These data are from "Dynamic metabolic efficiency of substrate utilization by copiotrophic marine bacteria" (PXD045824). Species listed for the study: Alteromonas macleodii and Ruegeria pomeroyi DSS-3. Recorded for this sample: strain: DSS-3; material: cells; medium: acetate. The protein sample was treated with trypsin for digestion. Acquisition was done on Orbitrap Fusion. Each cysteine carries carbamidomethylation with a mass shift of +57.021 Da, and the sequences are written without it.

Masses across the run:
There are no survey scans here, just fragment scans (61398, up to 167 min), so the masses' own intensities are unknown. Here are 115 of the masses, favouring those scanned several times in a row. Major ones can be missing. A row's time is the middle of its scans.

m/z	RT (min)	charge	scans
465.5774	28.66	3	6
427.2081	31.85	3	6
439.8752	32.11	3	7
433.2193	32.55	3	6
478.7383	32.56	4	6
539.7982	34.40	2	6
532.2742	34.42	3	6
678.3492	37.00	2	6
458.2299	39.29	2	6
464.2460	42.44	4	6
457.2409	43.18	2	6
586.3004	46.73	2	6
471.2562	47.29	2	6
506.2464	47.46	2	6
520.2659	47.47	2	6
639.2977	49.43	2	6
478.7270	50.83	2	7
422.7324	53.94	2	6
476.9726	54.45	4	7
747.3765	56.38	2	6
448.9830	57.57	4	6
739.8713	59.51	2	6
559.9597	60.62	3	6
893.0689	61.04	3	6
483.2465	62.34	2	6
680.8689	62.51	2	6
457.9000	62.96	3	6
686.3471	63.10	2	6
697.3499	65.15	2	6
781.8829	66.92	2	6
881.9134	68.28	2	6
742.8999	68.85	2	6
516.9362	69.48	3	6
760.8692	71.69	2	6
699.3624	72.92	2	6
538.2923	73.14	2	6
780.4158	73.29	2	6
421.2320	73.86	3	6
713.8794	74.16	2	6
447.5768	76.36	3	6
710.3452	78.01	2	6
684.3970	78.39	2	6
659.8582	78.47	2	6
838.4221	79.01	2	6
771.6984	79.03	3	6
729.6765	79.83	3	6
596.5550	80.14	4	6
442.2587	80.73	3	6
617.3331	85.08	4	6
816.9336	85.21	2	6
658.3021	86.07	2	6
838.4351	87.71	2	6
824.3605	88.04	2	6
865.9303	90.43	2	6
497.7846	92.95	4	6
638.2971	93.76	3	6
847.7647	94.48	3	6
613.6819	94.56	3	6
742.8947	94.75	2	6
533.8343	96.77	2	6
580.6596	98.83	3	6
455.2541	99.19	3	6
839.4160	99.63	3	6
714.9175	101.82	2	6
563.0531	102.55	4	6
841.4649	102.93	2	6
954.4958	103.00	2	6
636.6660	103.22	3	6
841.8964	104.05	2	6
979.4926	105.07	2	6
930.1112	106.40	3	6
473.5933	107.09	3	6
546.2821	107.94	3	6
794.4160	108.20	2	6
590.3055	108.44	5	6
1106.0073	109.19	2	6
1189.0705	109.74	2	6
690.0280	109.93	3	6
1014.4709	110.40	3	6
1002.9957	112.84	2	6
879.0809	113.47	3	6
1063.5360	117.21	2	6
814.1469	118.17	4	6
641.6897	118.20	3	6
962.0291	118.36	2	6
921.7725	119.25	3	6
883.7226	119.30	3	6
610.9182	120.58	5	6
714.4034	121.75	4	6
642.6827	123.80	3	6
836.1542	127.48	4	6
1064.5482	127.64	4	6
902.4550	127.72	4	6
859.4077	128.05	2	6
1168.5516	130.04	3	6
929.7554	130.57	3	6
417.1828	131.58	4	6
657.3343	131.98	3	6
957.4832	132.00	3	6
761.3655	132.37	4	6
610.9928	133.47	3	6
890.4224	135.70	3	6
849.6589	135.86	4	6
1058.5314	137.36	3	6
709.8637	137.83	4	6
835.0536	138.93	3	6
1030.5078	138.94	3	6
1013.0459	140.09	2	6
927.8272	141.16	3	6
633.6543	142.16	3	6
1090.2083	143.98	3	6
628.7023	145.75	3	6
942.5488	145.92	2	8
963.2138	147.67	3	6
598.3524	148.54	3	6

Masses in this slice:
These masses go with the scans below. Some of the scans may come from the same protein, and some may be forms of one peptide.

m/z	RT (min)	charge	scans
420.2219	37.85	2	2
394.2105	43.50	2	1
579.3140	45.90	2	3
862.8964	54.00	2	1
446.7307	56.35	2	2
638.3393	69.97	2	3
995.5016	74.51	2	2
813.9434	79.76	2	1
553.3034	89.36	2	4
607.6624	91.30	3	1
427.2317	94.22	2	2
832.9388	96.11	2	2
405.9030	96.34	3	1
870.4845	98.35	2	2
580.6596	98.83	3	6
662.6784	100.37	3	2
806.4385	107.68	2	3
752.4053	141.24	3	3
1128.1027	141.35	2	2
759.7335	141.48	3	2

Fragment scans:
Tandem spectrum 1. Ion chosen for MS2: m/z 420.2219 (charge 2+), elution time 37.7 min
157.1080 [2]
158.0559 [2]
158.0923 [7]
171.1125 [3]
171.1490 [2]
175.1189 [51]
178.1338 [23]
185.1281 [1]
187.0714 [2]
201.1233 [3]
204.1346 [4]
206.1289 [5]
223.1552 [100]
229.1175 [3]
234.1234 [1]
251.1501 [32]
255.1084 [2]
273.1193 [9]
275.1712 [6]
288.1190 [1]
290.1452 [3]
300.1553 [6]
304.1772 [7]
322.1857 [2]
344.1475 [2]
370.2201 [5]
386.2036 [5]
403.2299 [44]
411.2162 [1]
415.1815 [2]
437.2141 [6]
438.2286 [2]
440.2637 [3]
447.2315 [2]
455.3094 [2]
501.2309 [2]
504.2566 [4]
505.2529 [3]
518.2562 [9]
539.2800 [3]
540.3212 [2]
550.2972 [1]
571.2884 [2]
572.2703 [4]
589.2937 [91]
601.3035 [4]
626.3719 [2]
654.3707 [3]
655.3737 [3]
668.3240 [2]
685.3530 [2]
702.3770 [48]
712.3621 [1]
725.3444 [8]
Peak identities:
- y1-H2O, 157.1080
- y1-NH3, 158.0923
- y1, 175.1189
- int(IA), 185.1281
- int(AD), 187.0714
- int(DL-CO), 201.1233
- a2, 223.1552
- int(DL), 229.1175
- b2, 251.1501
- y2-NH3, 273.1193
- y2, 290.1452
- int(IAD), 300.1553
- b3-H2O, 304.1772
- b3, 322.1857
- int(DLD), 344.1475
- y3-NH3, 386.2036
- y3, 403.2299
- prec-H2O(2+), 411.2162
- int(ADLD), 415.1815
- b4, 437.2141
- y4-NH3, 501.2309
- y4, 518.2562
- b5, 550.2972
- y5-H2O, 571.2884
- y5-NH3, 572.2703
- y5, 589.2937
- y6-NH3, 685.3530
- y6, 702.3770
Matches:
1. HIADLDR [99%]

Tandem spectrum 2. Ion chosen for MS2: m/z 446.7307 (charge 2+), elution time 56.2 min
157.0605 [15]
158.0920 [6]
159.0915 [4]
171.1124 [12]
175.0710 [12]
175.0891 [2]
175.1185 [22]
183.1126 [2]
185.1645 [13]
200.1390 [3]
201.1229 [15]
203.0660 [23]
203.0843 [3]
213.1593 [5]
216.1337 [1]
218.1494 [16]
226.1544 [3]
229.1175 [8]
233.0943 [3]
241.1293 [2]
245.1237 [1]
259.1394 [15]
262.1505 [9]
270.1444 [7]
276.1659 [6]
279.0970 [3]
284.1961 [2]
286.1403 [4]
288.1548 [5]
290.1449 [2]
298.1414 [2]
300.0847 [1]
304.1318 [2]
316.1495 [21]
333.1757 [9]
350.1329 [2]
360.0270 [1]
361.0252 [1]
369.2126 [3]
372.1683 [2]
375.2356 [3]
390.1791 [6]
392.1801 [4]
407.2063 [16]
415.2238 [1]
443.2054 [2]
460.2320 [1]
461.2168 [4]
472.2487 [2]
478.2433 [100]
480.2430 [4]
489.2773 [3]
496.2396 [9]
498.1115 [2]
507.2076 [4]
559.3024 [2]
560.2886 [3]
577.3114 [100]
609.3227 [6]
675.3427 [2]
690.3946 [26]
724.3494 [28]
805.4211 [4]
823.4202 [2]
Peak identities:
- y1-NH3, 158.0920
- int(VA), 171.1124
- a2, 175.0710
- int(AM-CO), 175.0891
- y1, 175.1185
- int(IV-CO), 185.1645
- int(DI-CO), 201.1229
- b2, 203.0660
- int(AM), 203.0843
- int(IV), 213.1593
- int(DI), 229.1175
- int(MT), 233.0943
- y2-NH3, 259.1394
- y2, 276.1659
- int(IVA), 284.1961
- a3, 288.1548
- b3-H2O, 298.1414
- int(AMT), 304.1318
- b3, 316.1495
- y3-NH3, 390.1791
- y3, 407.2063
- y4-H2O, 460.2320
- y4-NH3, 461.2168
- y4, 478.2433
- y5-H2O, 559.3024
- y5-NH3, 560.2886
- y5, 577.3114
- y6, 690.3946
- y7, 805.4211
Matches:
1. SDIVAMTR [99%]

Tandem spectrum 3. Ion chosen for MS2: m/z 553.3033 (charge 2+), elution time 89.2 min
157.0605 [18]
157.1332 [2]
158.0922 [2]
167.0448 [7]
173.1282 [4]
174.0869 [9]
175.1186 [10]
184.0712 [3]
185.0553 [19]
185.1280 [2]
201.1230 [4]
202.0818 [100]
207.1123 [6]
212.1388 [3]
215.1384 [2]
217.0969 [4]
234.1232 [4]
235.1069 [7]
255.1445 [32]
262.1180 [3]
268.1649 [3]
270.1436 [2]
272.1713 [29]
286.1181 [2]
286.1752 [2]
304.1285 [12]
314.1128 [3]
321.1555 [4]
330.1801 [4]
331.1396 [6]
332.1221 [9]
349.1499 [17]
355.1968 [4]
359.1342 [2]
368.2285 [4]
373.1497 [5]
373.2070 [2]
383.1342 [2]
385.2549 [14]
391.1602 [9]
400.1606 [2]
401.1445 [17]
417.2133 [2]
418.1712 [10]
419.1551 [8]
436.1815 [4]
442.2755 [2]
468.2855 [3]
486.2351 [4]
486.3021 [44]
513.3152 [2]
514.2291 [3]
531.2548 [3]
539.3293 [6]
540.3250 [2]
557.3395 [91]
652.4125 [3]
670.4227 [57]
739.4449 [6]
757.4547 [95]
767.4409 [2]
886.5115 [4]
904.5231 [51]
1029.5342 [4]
Peak identities:
- int(LA-CO), 157.1332
- y1-NH3, 158.0922
- int(SL-CO), 173.1282
- a2, 174.0869
- y1, 175.1186
- b2-H2O, 184.0712
- b2-NH3, 185.0553
- int(LA), 185.1280
- int(SL), 201.1230
- b2, 202.0818
- int(FS-CO), 207.1123
- int(TL), 215.1384
- int(FS-H2O), 217.0969
- int(NF-CO), 234.1232
- int(FS), 235.1069
- y2-NH3, 255.1445
- int(NF), 262.1180
- int(LAT-H2O), 268.1649
- y2, 272.1713
- int(LAT), 286.1752
- a3, 321.1555
- b3-H2O, 331.1396
- b3-NH3, 332.1221
- b3, 349.1499
- y3-NH3, 368.2285
- int(SLAT), 373.2070
- y3, 385.2549
- b4-H2O, 418.1712
- b4-NH3, 419.1551
- b4, 436.1815
- y4, 486.3021
- b5-H2O, 531.2548
- y5-H2O, 539.3293
- y5, 557.3395
- y6-H2O, 652.4125
- y6, 670.4227
- y7-H2O, 739.4449
- y7, 757.4547
- y8-H2O, 886.5115
- y8, 904.5231
Matches:
1. SNFSLATLPR [99%]

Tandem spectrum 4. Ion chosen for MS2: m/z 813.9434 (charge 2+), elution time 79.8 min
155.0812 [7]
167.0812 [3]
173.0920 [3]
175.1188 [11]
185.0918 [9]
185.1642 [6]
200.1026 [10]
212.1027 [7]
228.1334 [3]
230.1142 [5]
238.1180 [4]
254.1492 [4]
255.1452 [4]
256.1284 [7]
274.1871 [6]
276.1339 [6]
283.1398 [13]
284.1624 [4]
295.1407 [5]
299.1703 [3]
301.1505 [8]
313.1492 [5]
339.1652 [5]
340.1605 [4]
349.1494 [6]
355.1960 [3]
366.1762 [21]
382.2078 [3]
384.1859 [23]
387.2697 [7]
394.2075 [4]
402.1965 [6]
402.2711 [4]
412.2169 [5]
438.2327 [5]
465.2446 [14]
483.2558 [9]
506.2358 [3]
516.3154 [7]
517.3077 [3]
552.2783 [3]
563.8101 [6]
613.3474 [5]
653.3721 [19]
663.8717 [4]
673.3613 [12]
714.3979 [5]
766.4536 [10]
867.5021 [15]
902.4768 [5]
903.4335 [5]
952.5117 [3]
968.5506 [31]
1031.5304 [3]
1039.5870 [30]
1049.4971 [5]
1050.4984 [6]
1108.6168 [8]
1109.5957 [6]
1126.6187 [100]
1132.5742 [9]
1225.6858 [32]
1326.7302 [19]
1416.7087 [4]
Peak identities:
- int(AT-H2O), 155.0812
- int(AT), 173.0920
- y1, 175.1188
- b3, 200.1026
- int(GAT-H2O), 212.1027
- int(GAT), 230.1142
- y2, 274.1871
- b4-H2O, 283.1398
- b4, 301.1505
- b5-H2O, 384.1859
- y3, 387.2697
- b5, 402.1965
- b6-H2O, 483.2558
- y4, 516.3154
- y10(2+), 563.8101
- y11(2+), 613.3474
- y5, 653.3721
- y12(2+), 663.8717
- y13(2+), 714.3979
- y6, 766.4536
- y7, 867.5021
- y8, 968.5506
- y9, 1039.5870
- y10-H2O, 1108.6168
- y10-NH3, 1109.5957
- y10, 1126.6187
- y11, 1225.6858
- y12, 1326.7302
Matches:
1. AGATTVSATTLHEIVR [99%]

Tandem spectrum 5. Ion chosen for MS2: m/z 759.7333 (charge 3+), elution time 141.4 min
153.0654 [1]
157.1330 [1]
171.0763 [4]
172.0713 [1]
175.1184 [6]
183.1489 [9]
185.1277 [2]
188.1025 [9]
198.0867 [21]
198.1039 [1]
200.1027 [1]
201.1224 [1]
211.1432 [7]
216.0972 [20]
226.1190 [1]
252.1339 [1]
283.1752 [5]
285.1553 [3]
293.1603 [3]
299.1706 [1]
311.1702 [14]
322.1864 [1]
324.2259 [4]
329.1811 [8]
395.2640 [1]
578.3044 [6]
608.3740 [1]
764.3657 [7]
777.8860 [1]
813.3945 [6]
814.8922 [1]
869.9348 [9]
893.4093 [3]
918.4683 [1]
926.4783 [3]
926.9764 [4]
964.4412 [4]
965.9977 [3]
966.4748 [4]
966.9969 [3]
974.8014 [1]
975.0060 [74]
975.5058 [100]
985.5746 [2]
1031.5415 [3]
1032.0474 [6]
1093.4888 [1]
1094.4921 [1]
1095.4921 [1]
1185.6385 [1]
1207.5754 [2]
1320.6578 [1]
Peak identities:
- int(LA-CO), 157.1330
- y1, 175.1184
- int(IP-CO), 183.1489
- int(LA), 185.1277
- a2, 188.1025
- b2-H2O, 198.0867
- int(AQ), 200.1027
- int(IP), 211.1432
- b2, 216.0972
- int(ANV), 285.1553
- int(LAN), 299.1706
- b3-H2O, 311.1702
- y2, 322.1864
- int(IPI), 324.2259
- b3, 329.1811
- int(PILA), 395.2640
- y5, 578.3044
- int(PILANV), 608.3740
- y7, 764.3657
- y15(2+), 813.3945
- y16(2+), 869.9348
- y8, 893.4093
- y17(2+), 926.4783
- y17(2+) isotope, 926.9764
- y9, 964.4412
- y18-H2O(2+), 965.9977
- y18(2+), 975.0060
- y18(2+) isotope, 975.5058
- y19(2+), 1031.5415
- y19(2+) isotope, 1032.0474
Matches:
1. NTIPILANVLIEAEGEGAQFR plus a sodium ion in place of a proton (+21.982 Da), site not determined [90%]

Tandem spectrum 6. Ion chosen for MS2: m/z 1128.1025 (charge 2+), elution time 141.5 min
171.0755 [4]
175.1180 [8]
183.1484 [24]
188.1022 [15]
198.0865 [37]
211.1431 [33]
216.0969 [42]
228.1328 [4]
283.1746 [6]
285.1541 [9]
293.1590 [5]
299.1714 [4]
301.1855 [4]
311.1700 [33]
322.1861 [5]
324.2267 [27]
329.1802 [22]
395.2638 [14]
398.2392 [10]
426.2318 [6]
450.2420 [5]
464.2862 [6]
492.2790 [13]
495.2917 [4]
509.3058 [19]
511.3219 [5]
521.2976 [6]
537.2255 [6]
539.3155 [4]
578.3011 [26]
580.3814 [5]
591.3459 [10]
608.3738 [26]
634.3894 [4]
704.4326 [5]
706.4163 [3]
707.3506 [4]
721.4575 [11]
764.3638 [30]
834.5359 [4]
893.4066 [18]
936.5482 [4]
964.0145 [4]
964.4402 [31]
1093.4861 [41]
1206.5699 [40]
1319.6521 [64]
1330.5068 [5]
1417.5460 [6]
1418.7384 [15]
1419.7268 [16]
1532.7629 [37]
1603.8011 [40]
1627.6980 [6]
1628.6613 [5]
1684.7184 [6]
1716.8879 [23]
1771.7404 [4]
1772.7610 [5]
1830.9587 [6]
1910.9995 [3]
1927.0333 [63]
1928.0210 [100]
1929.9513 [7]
Compared with scan 5, the neutral mass is about 21.99 Da lighter. The peaks in common include scan 5's b2, b3, y1, y2, y5, y7, y8 and y9. Moved by the same mass, divided by the ion's charge: that scan's y18(2+) to 964.0145.
Peak identities:
- y1, 175.1180
- int(IP-CO), 183.1484
- a2, 188.1022
- b2-H2O, 198.0865
- int(IP), 211.1431
- b2, 216.0969
- int(ANV), 285.1541
- int(LAN), 299.1714
- a3, 301.1855
- b3-H2O, 311.1700
- y2, 322.1861
- int(IPI), 324.2267
- b3, 329.1802
- int(PILA), 395.2638
- a4, 398.2392
- b4, 426.2318
- y3, 450.2420
- int(PILAN), 509.3058
- a5, 511.3219
- b5, 539.3155
- y5, 578.3011
- int(PILANV), 608.3738
- b6-H2O, 634.3894
- b7-NH3, 706.4163
- y6, 707.3506
- y7, 764.3638
- y8, 893.4066
- b9, 936.5482
- y18(2+), 964.0145
- y9, 964.4402
- y10, 1093.4861
- y11, 1206.5699
- y12, 1319.6521
- y14, 1532.7629
- y15, 1603.8011
- y16, 1716.8879
- y18, 1927.0333
- y18 isotope, 1928.0210
Matches:
1. NTIPILANVLIEAEGEGAQFR [99%]

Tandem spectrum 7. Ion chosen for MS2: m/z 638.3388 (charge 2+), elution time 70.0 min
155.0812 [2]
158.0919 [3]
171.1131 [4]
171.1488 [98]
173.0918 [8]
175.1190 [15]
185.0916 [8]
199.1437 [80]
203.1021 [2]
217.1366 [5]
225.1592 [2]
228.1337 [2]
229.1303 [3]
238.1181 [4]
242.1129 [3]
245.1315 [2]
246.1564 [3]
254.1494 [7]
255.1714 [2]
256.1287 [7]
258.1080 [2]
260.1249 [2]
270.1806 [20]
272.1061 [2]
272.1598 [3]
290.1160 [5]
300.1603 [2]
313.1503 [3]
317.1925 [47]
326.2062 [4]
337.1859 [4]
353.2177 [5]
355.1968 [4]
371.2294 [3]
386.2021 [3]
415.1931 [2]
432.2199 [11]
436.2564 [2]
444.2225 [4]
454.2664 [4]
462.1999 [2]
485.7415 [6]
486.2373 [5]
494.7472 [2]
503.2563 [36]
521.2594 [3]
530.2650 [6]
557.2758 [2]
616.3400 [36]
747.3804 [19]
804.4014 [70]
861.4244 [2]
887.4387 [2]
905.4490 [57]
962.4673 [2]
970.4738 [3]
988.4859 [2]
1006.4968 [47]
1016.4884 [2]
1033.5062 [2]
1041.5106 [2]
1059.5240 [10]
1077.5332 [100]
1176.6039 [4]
Peak identities:
- int(AT-H2O), 155.0812
- y1-NH3, 158.0919
- int(VA), 171.1131
- a2, 171.1488
- int(AT), 173.0918
- y1, 175.1190
- int(TT-H2O), 185.0916
- b2, 199.1437
- int(TT), 203.1021
- int(MI-CO), 217.1366
- y2-NH3, 229.1303
- int(TTG-H2O), 242.1129
- int(MI), 245.1315
- y2, 246.1564
- int(VAT-H2O), 254.1494
- int(ADA), 258.1080
- int(TTG), 260.1249
- b3, 270.1806
- int(TGM-H2O), 272.1061
- int(VAT), 272.1598
- int(TGM), 290.1160
- y6-NH3(2+), 300.1603
- y3, 317.1925
- b4-H2O, 353.2177
- b4, 371.2294
- y4-NH3, 415.1931
- y4, 432.2199
- y9-H2O(2+), 444.2225
- b5-H2O, 454.2664
- y10-H2O(2+), 494.7472
- y5, 503.2563
- y11-H2O(2+), 530.2650
- y6, 616.3400
- y7, 747.3804
- y8, 804.4014
- y9-H2O, 887.4387
- y9, 905.4490
- y10-H2O, 988.4859
- y10, 1006.4968
- y11-H2O, 1059.5240
- y11, 1077.5332
- y12, 1176.6039
Matches:
1. VVATTGMIADAAR [99%]

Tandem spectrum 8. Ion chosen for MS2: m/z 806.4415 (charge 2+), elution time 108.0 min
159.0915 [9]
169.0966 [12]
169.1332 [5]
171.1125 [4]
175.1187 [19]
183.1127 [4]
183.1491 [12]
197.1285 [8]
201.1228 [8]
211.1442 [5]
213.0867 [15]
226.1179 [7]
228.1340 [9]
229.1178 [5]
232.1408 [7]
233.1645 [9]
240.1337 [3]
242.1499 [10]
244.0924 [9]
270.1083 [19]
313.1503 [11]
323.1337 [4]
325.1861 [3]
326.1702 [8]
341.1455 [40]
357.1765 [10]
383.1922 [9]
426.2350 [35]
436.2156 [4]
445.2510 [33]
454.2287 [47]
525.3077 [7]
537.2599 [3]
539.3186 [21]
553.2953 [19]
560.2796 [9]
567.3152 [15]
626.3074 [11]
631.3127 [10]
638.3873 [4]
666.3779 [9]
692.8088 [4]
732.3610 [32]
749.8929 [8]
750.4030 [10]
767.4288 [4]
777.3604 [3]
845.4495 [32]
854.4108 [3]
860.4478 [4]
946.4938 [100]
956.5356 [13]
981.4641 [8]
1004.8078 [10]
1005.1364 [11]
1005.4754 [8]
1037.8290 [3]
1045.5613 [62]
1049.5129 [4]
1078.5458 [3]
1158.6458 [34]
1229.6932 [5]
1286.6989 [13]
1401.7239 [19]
Peak identities:
- y1, 175.1187
- int(VT-H2O), 183.1127
- a2, 183.1491
- int(VT), 201.1228
- b2, 211.1442
- int(PD), 213.0867
- y2, 232.1408
- int(GAL), 242.1499
- int(DGA), 244.0924
- int(PDG), 270.1083
- b3, 326.1702
- int(PDGA), 341.1455
- int(DGAL), 357.1765
- b4, 383.1922
- a5, 426.2350
- b5-H2O, 436.2156
- y5, 445.2510
- b5, 454.2287
- a6, 539.3186
- int(PDGALV), 553.2953
- y6, 560.2796
- b6, 567.3152
- y7, 631.3127
- a7, 638.3873
- b7, 666.3779
- y8, 732.3610
- y16(2+), 749.8929
- b8, 767.4288
- y9, 845.4495
- y10, 946.4938
- y11, 1045.5613
- y12, 1158.6458
- y13, 1229.6932
- y14, 1286.6989
- y15, 1401.7239
Matches:
1. LPDGALVTLTADAAAGR [99%]

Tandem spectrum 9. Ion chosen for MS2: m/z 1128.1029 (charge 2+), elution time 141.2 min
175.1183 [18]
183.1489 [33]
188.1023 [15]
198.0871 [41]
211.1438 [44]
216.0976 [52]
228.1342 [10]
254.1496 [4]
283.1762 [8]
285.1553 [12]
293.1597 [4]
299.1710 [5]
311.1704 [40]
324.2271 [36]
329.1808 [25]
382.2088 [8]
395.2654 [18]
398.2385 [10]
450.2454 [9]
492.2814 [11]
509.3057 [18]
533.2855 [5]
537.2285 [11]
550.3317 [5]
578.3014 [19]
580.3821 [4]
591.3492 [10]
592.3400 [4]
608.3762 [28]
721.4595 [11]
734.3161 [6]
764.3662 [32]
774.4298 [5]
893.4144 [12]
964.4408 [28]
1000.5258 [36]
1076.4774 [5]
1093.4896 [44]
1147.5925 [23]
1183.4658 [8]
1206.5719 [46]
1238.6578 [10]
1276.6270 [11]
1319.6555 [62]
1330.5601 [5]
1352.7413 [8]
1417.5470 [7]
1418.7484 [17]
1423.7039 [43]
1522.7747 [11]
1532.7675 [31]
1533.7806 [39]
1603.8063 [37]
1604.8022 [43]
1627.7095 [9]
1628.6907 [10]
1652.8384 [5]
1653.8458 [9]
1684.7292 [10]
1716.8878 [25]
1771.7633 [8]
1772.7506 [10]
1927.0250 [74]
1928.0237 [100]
The same precursor as scan 6 and at about the same time. Shared peaks include scan 6's y9, y10, y11, y12, y14, y15, y16 and y18.
Peak identities:
- y1, 175.1183
- int(IP-CO), 183.1489
- a2, 188.1023
- b2-H2O, 198.0871
- int(IP), 211.1438
- b2, 216.0976
- int(ANV), 285.1553
- int(LAN), 299.1710
- b3-H2O, 311.1704
- int(IPI), 324.2271
- b3, 329.1808
- int(PILA), 395.2654
- int(LANV), 398.2385
- y3, 450.2454
- int(PILAN), 509.3057
- y5, 578.3014
- int(PILANV), 608.3762
- y7, 764.3662
- y8, 893.4144
- y9, 964.4408
- y10, 1093.4896
- y11, 1206.5719
- y12, 1319.6555
- y14, 1532.7675
- y14 isotope, 1533.7806
- y15, 1603.8063
- y15 isotope, 1604.8022
- y16, 1716.8878
- y18, 1927.0250
- y18 isotope, 1928.0237
Matches:
1. NTIPILANVLIEAEGEGAQFR [99%]

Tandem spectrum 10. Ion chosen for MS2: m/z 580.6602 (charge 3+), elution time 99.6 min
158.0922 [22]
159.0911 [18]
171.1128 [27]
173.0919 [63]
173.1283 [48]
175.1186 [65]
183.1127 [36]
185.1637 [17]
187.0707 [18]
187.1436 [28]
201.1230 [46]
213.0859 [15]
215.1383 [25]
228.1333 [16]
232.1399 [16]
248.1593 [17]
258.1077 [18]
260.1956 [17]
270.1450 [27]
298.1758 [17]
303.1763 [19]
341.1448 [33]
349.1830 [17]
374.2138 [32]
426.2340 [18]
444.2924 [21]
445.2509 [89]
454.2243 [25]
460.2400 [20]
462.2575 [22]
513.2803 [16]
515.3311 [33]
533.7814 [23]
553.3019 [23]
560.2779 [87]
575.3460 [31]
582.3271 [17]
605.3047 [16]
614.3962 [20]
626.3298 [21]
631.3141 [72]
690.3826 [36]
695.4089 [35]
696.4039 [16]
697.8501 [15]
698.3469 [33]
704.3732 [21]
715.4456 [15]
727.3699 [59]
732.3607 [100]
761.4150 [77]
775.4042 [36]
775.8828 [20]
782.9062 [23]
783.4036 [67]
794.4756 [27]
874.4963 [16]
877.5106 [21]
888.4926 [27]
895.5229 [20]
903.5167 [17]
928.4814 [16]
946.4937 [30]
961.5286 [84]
Compared with scan 8, this peptide measures about 128.09 Da heavier. Recurring here: that scan's y1, y2, y5, y6, y7, y8 and y10. Moved by the same mass: scan 8's b5 to 582.3271 (b6 here), b6 to 695.4089 (b7 here), b7 to 794.4756 (b8 here), b8 to 895.5229 (b9 here).
Peak identities:
- y1-NH3, 158.0922
- y1, 175.1186
- y2, 232.1399
- int(ADA), 258.1077
- y3, 303.1763
- int(PDGA), 341.1448
- y4, 374.2138
- y5, 445.2509
- y6, 560.2779
- b6, 582.3271
- y7, 631.3141
- b7, 695.4089
- y8, 732.3607
- b8, 794.4756
- b9-H2O, 877.5106
- b9, 895.5229
- y10-H2O, 928.4814
- y10, 946.4937
Matches:
1. KLPDGALVTLTADAAAGR [99%]

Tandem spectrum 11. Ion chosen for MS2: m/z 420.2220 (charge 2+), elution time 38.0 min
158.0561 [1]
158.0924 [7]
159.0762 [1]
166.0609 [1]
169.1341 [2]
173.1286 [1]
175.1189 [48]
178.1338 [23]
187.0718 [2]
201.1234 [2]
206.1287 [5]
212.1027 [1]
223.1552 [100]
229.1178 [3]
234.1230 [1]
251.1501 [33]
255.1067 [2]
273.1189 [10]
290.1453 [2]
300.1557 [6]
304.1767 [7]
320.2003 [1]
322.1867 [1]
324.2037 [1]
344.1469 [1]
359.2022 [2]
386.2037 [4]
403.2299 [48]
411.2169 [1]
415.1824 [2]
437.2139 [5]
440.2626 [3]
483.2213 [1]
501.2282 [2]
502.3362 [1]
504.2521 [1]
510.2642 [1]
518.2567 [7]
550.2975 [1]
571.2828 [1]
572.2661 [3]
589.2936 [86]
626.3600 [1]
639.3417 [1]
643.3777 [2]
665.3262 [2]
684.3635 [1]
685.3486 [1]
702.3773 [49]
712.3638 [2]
The same precursor as scan 1 and at about the same time. Shared peaks include that scan's b4, b5, y1, y2, y3, y4, y5 and y6.
Peak identities:
- y1-NH3, 158.0924
- int(AD-CO), 159.0762
- y1, 175.1189
- int(AD), 187.0718
- int(DL-CO), 201.1234
- a2, 223.1552
- int(DL), 229.1178
- b2, 251.1501
- y2-NH3, 273.1189
- y2, 290.1453
- int(IAD), 300.1557
- b3-H2O, 304.1767
- b3, 322.1867
- int(DLD), 344.1469
- y3-NH3, 386.2037
- y3, 403.2299
- prec-H2O(2+), 411.2169
- int(ADLD), 415.1824
- b4, 437.2139
- y4-NH3, 501.2282
- y4, 518.2567
- b5, 550.2975
- y5-H2O, 571.2828
- y5-NH3, 572.2661
- y5, 589.2936
- b6, 665.3262
- y6-H2O, 684.3635
- y6-NH3, 685.3486
- y6, 702.3773
Matches:
1. HIADLDR [99%]

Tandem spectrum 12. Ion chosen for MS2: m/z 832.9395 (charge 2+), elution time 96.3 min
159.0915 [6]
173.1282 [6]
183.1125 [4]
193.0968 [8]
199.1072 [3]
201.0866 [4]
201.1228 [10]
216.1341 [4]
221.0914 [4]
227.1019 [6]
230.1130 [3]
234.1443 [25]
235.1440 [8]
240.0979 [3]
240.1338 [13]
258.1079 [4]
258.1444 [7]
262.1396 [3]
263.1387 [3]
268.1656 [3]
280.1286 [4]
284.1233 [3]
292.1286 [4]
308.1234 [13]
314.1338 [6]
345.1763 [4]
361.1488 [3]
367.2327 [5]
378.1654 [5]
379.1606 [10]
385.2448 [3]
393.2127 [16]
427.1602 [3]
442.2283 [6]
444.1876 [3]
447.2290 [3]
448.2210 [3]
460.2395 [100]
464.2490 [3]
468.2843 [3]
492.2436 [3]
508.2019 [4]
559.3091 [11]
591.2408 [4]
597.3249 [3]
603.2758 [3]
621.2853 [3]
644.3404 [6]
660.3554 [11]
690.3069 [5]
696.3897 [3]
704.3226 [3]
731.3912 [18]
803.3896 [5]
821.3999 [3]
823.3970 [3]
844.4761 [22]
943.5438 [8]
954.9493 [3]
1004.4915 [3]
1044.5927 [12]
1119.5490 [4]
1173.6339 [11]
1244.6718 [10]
Peak identities:
- a2, 173.1282
- b2-H2O, 183.1125
- int(GY-CO), 193.0968
- int(PE-CO), 199.1072
- int(AE), 201.0866
- b2, 201.1228
- y2-H2O, 216.1341
- int(GY), 221.0914
- int(PE), 227.1019
- y2, 234.1443
- b3-H2O, 240.1338
- b3, 258.1444
- int(GYA), 292.1286
- int(SGY), 308.1234
- int(PES), 314.1338
- y3-H2O, 345.1763
- int(SGYA), 379.1606
- int(TVLA), 385.2448
- y4-H2O, 442.2283
- y4, 460.2395
- a5, 464.2490
- b5, 492.2436
- y5, 559.3091
- b6-H2O, 603.2758
- b6, 621.2853
- y6, 660.3554
- b7-H2O, 704.3226
- y7, 731.3912
- b8-H2O, 803.3896
- b8, 821.3999
- y8, 844.4761
- y9, 943.5438
- y10, 1044.5927
- y11, 1173.6339
- y12, 1244.6718
Matches:
1. LSGYAETVLATVPESK [99%]
Probable second peptide in the scan: QEWVDTMKPVWDK (2+), giving b2 258.1079, y2 262.1396, b3 444.1876, y3 448.2210, y5 644.3404, y9 1119.5490

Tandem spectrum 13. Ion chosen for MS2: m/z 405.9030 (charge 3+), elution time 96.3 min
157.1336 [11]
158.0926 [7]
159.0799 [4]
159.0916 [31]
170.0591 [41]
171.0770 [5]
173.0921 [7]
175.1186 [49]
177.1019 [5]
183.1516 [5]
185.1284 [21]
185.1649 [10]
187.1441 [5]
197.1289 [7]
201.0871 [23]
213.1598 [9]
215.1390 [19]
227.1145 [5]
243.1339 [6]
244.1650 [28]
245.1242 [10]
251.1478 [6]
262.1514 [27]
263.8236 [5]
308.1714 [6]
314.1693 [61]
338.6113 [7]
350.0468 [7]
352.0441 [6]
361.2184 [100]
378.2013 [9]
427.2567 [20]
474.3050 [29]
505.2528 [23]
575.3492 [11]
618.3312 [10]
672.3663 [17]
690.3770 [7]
Peak identities:
- a2, 157.1336
- y1-NH3, 158.0926
- int(AE-CO), 173.0921
- y1, 175.1186
- b2, 185.1284
- int(LV-CO), 185.1649
- int(TL-CO), 187.1441
- int(TL-H2O), 197.1289
- int(AE), 201.0871
- int(LV), 213.1598
- int(TL), 215.1390
- int(EL), 243.1339
- y2-NH3, 245.1242
- y2, 262.1514
- b3, 314.1693
- y3, 361.2184
- b4, 427.2567
- y4, 474.3050
- y5, 575.3492
- y6-H2O, 672.3663
- y6, 690.3770
Matches:
1. IAELVDTLVSR [99%]

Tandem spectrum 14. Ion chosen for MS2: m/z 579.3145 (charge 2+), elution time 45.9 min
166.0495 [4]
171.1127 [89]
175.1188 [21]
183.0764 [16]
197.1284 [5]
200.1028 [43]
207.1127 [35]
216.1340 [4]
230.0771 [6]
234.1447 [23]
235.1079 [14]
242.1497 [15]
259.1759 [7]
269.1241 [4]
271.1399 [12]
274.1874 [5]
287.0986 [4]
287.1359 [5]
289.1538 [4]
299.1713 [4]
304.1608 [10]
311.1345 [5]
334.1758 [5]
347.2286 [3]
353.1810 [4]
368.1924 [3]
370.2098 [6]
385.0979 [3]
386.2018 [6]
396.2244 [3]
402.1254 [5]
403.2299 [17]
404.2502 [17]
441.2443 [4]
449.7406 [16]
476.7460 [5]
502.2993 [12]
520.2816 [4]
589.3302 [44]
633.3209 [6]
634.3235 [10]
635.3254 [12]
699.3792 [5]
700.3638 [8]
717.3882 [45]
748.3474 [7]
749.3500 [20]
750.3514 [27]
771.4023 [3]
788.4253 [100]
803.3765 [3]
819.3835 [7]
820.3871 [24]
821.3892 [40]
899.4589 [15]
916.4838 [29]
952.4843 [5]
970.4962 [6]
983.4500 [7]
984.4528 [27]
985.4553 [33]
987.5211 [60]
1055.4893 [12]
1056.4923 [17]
Peak identities:
- b2, 171.1127
- y1, 175.1188
- int(AQ), 200.1028
- b3, 242.1497
- int(AQA), 271.1399
- y2-NH3, 287.1359
- int(VAQ), 299.1713
- y2, 304.1608
- b4-NH3, 353.1810
- b4, 370.2098
- y3-NH3, 386.2018
- y3, 403.2299
- b5, 441.2443
- y8-H2O(2+), 449.7406
- y4, 502.2993
- y5, 589.3302
- y6-H2O, 699.3792
- y6-NH3, 700.3638
- y6, 717.3882
- y7-NH3, 771.4023
- y7, 788.4253
- y8-NH3, 899.4589
- y8, 916.4838
- y9-NH3, 970.4962
- y9, 987.5211
Matches:
1. AVAQAQSVVER [99%]

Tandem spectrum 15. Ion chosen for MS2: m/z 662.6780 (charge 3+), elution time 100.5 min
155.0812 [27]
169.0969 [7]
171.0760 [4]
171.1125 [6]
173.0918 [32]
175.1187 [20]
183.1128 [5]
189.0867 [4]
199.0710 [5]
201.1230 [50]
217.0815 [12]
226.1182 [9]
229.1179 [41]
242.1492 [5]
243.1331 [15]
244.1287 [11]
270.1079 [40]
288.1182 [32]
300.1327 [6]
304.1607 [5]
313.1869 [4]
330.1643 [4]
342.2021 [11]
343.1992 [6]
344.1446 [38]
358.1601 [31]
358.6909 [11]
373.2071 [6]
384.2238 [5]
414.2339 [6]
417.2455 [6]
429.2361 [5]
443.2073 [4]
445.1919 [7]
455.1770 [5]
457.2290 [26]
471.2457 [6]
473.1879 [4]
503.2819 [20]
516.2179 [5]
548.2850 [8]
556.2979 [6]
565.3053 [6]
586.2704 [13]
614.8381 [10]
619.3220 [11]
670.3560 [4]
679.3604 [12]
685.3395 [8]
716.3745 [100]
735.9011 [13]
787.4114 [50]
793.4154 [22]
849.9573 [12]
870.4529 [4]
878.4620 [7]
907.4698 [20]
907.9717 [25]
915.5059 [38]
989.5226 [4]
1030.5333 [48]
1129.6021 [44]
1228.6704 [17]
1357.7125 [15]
Peak identities:
- b2-H2O, 155.0812
- int(AP), 169.0969
- b2, 173.0918
- y1, 175.1187
- int(TD-CO), 189.0867
- int(TD-H2O), 199.0710
- int(DL-CO), 201.1230
- int(TD), 217.0815
- int(DL), 229.1179
- int(IE), 243.1331
- int(DK), 244.1287
- b3-H2O, 270.1079
- b3, 288.1182
- y2, 304.1607
- int(TDL), 330.1643
- int(LDI), 342.2021
- int(VDK), 343.1992
- int(DLD), 344.1446
- int(DIE), 358.1601
- y6(2+), 358.6909
- int(VDKA), 414.2339
- y3, 417.2455
- int(TDLD), 445.1919
- int(DLDI), 457.2290
- int(LDIE), 471.2457
- y4, 548.2850
- y10-H2O(2+), 556.2979
- y10(2+), 565.3053
- y11(2+), 614.8381
- y5, 619.3220
- y12-H2O(2+), 670.3560
- y12(2+), 679.3604
- y6, 716.3745
- y13(2+), 735.9011
- y7, 787.4114
- y14(2+), 793.4154
- y15(2+), 849.9573
- y16(2+), 907.4698
- y16(2+) isotope, 907.9717
- y8, 915.5059
- y9, 1030.5333
- y10, 1129.6021
- y11, 1228.6704
- y12, 1357.7125
Matches:
1. ATDLDIEVVDKAPAMIER [99%]
Probable second peptide in the scan: AVAAAVLGDGNAVEFVPTTGK (3+), giving b2 171.1125, b3 242.1492, b4 313.1869, b5 384.2238, y5 503.2819, y8 878.4620

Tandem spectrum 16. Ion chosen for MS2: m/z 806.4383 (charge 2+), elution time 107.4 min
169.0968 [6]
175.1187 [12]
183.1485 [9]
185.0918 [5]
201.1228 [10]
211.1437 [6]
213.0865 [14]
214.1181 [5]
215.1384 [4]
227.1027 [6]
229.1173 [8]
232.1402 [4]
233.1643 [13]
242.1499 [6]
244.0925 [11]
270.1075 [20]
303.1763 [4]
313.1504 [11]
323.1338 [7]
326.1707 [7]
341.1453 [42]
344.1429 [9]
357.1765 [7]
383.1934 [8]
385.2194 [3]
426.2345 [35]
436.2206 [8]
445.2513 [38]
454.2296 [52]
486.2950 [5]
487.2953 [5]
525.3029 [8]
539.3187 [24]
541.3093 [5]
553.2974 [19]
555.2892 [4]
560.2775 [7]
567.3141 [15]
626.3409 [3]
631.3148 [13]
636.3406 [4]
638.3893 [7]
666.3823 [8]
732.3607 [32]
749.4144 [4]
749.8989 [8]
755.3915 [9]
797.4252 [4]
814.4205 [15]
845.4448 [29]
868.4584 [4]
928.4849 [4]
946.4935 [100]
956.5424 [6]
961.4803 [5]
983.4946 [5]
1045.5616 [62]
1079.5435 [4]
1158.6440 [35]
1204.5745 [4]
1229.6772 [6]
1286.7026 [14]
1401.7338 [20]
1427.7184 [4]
The same precursor as scan 8. The peaks in common include that scan's y9, y10, y11, y12, y13, y14, y15 and y16(2+).
Peak identities:
- y1, 175.1187
- a2, 183.1485
- int(PD-CO), 185.0918
- int(VT), 201.1228
- b2, 211.1437
- int(PD), 213.0865
- int(AAA), 214.1181
- int(TL), 215.1384
- y2, 232.1402
- int(GAL), 242.1499
- int(DGA), 244.0925
- int(PDG), 270.1075
- y3, 303.1763
- b3, 326.1707
- int(PDGA), 341.1453
- int(DGAL), 357.1765
- b4, 383.1934
- a5, 426.2345
- b5-H2O, 436.2206
- y5, 445.2513
- b5, 454.2296
- a6, 539.3187
- int(PDGALV), 553.2974
- y6, 560.2775
- b6, 567.3141
- y7, 631.3148
- a7, 638.3893
- b7, 666.3823
- y8, 732.3607
- b8-H2O, 749.4144
- y16(2+), 749.8989
- prec-H2O(2+), 797.4252
- y9, 845.4448
- y10-H2O, 928.4849
- y10, 946.4935
- y11, 1045.5616
- y12, 1158.6440
- y13, 1229.6772
- y14, 1286.7026
- y15, 1401.7338
Matches:
1. LPDGALVTLTADAAAGR [99%]
Probable second peptide in the scan: VRPMAAEIDQTNEFPNELWR (3+), giving b6 626.3409, y6 814.4205, b9 983.4946, y9 1204.5745

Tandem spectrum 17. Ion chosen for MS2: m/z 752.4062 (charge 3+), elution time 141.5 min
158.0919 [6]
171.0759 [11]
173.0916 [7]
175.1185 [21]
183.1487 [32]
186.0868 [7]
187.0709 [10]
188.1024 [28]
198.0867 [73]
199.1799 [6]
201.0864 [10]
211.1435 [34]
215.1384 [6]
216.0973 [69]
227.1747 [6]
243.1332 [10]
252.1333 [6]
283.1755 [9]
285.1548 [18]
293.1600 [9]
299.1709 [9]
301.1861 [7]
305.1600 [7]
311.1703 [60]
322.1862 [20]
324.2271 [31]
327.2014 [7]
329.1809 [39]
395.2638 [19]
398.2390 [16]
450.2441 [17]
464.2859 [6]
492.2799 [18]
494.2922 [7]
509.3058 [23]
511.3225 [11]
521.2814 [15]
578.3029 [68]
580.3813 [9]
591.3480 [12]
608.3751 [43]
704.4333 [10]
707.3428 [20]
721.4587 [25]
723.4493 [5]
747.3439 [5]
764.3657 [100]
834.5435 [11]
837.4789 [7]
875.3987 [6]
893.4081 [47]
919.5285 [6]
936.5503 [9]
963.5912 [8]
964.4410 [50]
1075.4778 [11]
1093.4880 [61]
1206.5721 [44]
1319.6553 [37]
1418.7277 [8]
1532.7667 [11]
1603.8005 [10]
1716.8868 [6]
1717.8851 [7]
Same neutral mass as scan 9, in a different charge state and at about the same time. Shared peaks include scan 9's y8, y9, y10, y11, y12, y14, y15 and y16.
Peak identities:
- y1-NH3, 158.0919
- int(EA-CO), 173.0916
- y1, 175.1185
- int(IP-CO), 183.1487
- int(AN), 186.0868
- int(EG), 187.0709
- a2, 188.1024
- b2-H2O, 198.0867
- int(IL-CO), 199.1799
- int(EA), 201.0864
- int(IP), 211.1435
- int(TI), 215.1384
- b2, 216.0973
- int(IL), 227.1747
- int(IE), 243.1332
- int(ANV), 285.1548
- int(LAN), 299.1709
- a3, 301.1861
- y2-NH3, 305.1600
- b3-H2O, 311.1703
- y2, 322.1862
- int(IPI), 324.2271
- int(NVL), 327.2014
- b3, 329.1809
- int(PILA), 395.2638
- int(LANV), 398.2390
- y3, 450.2441
- int(PILAN), 509.3058
- y4, 521.2814
- y5, 578.3029
- int(PILANV), 608.3751
- y6, 707.3428
- y7-NH3, 747.3439
- y7, 764.3657
- b8, 837.4789
- y8-H2O, 875.3987
- y8, 893.4081
- b9-NH3, 919.5285
- b9, 936.5503
- y9, 964.4410
- y10-H2O, 1075.4778
- y10, 1093.4880
- y11, 1206.5721
- y12, 1319.6553
- y13, 1418.7277
- y14, 1532.7667
- y15, 1603.8005
- y16, 1716.8868
- b17-NH3, 1717.8851
Matches:
1. NTIPILANVLIEAEGEGAQFR [99%]

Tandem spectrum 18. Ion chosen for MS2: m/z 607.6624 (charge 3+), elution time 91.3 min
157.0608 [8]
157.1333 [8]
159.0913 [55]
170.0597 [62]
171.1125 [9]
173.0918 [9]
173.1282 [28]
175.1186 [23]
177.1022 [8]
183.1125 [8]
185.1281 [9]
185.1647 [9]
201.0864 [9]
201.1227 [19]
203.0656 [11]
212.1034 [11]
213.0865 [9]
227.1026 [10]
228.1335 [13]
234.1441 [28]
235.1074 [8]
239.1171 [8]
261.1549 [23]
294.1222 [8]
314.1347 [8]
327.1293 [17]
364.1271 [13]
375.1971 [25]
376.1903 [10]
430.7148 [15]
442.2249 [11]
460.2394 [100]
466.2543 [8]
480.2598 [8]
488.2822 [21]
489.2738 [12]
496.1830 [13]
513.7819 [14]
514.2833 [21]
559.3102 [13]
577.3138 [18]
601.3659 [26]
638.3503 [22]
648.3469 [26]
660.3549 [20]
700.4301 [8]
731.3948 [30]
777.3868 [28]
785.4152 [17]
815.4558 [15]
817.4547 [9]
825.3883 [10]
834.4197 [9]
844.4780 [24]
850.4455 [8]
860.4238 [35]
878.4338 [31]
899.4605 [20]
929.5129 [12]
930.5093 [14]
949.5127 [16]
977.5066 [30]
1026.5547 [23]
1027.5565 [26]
Compared with scan 12, this peptide measures about 156.10 Da heavier. Shared peaks include that scan's y2, y4, y5, y6, y7 and y8. Moved by the same mass: that scan's b5 to 648.3469 (b6 here), b6 to 777.3868 (b7 here), b8 to 977.5066 (b9 here).
Peak identities:
- int(LA-CO), 157.1333
- y3-H2O(2+), 173.0918
- int(LS-CO), 173.1282
- int(LS-H2O), 183.1125
- int(LA), 185.1281
- int(AE), 201.0864
- int(LS), 201.1227
- int(PE), 227.1026
- y2, 234.1441
- int(YA), 235.1074
- int(PES), 314.1347
- b8-H2O(2+), 430.7148
- y4-H2O, 442.2249
- y4, 460.2394
- y10-NH3(2+), 514.2833
- y5, 559.3102
- b5, 577.3138
- b6, 648.3469
- y6, 660.3549
- y7, 731.3948
- b7, 777.3868
- b15-H2O(2+), 785.4152
- y8, 844.4780
- a8, 850.4455
- b8-H2O, 860.4238
- b8, 878.4338
- a9, 949.5127
- b9, 977.5066
- y10-NH3, 1027.5565
Matches:
1. RLSGYAETVLATVPESK [99%]

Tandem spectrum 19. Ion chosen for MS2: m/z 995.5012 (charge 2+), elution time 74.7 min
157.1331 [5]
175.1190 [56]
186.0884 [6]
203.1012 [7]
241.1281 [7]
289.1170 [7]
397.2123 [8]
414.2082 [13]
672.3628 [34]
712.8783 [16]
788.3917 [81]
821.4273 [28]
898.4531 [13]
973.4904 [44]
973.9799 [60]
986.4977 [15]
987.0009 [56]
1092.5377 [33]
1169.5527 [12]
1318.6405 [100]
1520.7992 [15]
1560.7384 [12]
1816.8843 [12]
Peak identities:
- a2, 157.1331
- y1, 175.1190
- int(AN), 186.0884
- b4-H2O, 397.2123
- y4-NH3, 414.2082
- b6, 672.3628
- y15(2+), 788.3917
- y8, 821.4273
- b8, 898.4531
- prec-H2O(2+), 986.4977
- prec-NH3(2+), 987.0009
- y11, 1092.5377
- b11, 1169.5527
- y13, 1318.6405
Matches:
1. ALTETRPEAAETFAANAAR [90%]

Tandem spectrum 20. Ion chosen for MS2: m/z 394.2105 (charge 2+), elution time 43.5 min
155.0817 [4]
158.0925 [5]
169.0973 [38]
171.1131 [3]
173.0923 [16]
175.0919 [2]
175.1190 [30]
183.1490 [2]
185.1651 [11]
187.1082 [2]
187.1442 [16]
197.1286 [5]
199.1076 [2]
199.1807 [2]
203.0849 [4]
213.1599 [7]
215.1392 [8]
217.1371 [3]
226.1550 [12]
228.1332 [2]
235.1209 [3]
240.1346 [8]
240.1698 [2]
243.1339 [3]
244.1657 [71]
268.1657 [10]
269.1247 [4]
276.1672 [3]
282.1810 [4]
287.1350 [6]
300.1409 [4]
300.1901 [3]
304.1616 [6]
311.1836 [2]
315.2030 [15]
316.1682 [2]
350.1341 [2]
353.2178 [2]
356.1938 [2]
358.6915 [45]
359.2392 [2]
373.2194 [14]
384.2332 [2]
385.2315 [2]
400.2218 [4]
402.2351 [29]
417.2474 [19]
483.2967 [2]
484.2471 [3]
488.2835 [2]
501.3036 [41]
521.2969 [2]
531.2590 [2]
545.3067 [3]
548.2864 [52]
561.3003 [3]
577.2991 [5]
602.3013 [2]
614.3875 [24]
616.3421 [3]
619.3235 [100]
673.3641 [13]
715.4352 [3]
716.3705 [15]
Relative to scan 15, this peptide measures about 1198.61 Da lighter. Recurring here: that scan's y1, y2, y3, y4, y5, y6 and y6(2+).
Peak identities:
- y1-NH3, 158.0925
- b2, 169.0973
- int(AM-CO), 175.0919
- y1, 175.1190
- int(AM), 203.0849
- int(IE-CO), 215.1392
- b3, 240.1346
- int(IE), 243.1339
- y2-NH3, 287.1350
- y2, 304.1616
- int(AMI), 316.1682
- y6(2+), 358.6915
- y3-NH3, 400.2218
- y3, 417.2474
- y4-NH3, 531.2590
- y4, 548.2864
- y5-NH3, 602.3013
- y5, 619.3235
- y6, 716.3705
Matches:
1. APAMIER [99%]
Probable second peptide in the scan: ATIVSAPK (2+), giving b2 173.0923, y2 244.1657, y3 315.2030, y4 402.2351, y5 501.3036, y6 614.3875, y7 715.4352

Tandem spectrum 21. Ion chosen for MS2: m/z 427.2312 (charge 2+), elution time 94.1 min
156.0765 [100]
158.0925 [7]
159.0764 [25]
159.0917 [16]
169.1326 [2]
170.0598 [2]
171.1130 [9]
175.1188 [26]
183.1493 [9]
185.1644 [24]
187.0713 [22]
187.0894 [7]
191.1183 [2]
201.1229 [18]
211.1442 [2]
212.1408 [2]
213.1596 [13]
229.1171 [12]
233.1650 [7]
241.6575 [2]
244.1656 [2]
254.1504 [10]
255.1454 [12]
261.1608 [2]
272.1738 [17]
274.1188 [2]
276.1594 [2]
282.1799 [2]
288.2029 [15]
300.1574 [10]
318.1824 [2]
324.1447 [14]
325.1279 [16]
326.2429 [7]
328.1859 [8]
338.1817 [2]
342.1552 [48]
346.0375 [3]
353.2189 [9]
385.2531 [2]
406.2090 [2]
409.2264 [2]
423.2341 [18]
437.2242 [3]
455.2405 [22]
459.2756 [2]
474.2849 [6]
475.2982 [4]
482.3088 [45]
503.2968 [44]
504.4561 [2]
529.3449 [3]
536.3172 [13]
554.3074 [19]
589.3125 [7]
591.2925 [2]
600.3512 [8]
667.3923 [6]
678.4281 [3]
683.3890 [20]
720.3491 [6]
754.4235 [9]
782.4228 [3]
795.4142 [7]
Peak identities:
- y1, 156.0765
- a2, 159.0764
- imm. W, 159.0917
- b2, 187.0713
- b3, 300.1574
- y2-H2O, 324.1447
- int(LVL), 326.2429
- int(DLV), 328.1859
- y2, 342.1552
- y3, 455.2405
- y4, 554.3074
- y5, 667.3923
- y6, 782.4228
Matches:
1. ADLVLWH [99%]

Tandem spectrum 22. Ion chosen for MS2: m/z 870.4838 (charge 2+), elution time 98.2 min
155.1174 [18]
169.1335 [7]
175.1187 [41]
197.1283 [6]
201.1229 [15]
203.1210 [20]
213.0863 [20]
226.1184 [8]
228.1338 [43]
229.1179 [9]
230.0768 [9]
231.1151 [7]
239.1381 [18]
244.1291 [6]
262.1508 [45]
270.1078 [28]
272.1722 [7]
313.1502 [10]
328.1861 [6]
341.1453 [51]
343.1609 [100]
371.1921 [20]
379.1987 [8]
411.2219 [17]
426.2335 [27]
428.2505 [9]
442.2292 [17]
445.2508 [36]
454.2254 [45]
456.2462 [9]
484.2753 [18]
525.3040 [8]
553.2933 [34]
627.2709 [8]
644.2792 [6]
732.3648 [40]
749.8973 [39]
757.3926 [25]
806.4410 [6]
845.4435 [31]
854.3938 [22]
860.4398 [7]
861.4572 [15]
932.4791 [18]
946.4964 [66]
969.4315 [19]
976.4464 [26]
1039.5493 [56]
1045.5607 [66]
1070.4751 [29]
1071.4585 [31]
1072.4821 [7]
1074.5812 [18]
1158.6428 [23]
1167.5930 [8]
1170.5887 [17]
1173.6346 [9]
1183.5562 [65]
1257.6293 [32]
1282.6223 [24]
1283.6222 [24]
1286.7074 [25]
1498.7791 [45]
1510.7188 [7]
Same neutral mass as scan 10, in a different charge state. Shared peaks include that scan's y1, y5, y8 and y10.
Peak identities:
- y1, 175.1187
- int(PDG), 270.1078
- int(PDGA), 341.1453
- y5, 445.2508
- int(PDGAL), 454.2254
- int(PDGALV), 553.2933
- y8, 732.3648
- y16(2+), 749.8973
- y17(2+), 806.4410
- y9, 845.4435
- y10, 946.4964
- y11, 1045.5607
- y12, 1158.6428
- y14, 1286.7074
- y16, 1498.7791
Matches:
1. KLPDGALVTLTADAAAGR [99%]

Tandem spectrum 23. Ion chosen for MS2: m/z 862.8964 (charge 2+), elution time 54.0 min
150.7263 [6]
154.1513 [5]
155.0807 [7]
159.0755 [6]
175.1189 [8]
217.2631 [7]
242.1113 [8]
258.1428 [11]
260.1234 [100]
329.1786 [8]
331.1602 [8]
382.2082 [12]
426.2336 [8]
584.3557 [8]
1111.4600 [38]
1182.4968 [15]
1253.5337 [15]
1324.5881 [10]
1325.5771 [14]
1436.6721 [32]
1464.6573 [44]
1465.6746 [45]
Peak identities: none made
Matches: unassigned

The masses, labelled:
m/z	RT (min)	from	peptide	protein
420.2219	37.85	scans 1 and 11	HIADLDR	sitA
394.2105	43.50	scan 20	APAMIER	dnaN
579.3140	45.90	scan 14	AVAQAQSVVER	dnaN
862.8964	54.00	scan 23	unlabelled	-
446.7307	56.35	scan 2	SDIVAMTR	sitA
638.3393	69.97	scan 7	VVATTGMIADAAR	sitA
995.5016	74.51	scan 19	ALTETRPEAAETFAANAAR	sitA
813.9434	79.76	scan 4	AGATTVSATTLHEIVR	dnaN
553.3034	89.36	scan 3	SNFSLATLPR	dnaN
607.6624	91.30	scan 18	RLSGYAETVLATVPESK	sitA
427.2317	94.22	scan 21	ADLVLWH	sitA
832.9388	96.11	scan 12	LSGYAETVLATVPESK	sitA
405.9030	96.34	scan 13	IAELVDTLVSR	sitA
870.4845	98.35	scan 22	KLPDGALVTLTADAAAGR	dnaN
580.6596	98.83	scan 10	KLPDGALVTLTADAAAGR	dnaN
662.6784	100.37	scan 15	ATDLDIEVVDKAPAMIER	dnaN
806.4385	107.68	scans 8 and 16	LPDGALVTLTADAAAGR	dnaN
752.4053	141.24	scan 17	NTIPILANVLIEAEGEGAQFR	dnaN
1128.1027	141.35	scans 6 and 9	NTIPILANVLIEAEGEGAQFR	dnaN
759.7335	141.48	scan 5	NTIPILANVLIEAEGEGAQFR + a sodium ion in place of a proton (+21.982 Da) (site open)	dnaN

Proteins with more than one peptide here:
- Scans 1, 2, 7, 11, 12, 13, 18, 19 and 21: 8 peptides of Manganese ABC transporter, periplasmic protein (sitA, Q5LN46). These scans cover residues 28-40, 67-81, 145-186 and 224-234 of its 317 residues.
- Scans 3, 4, 5, 6, 8, 9, 10, 14, 15, 16, 17, 20 and 22: 8 peptides of Beta sliding clamp (dnaN, Q5LWV3). These scans cover residues 13-23, 25-97 and 105-114 of its 372 residues.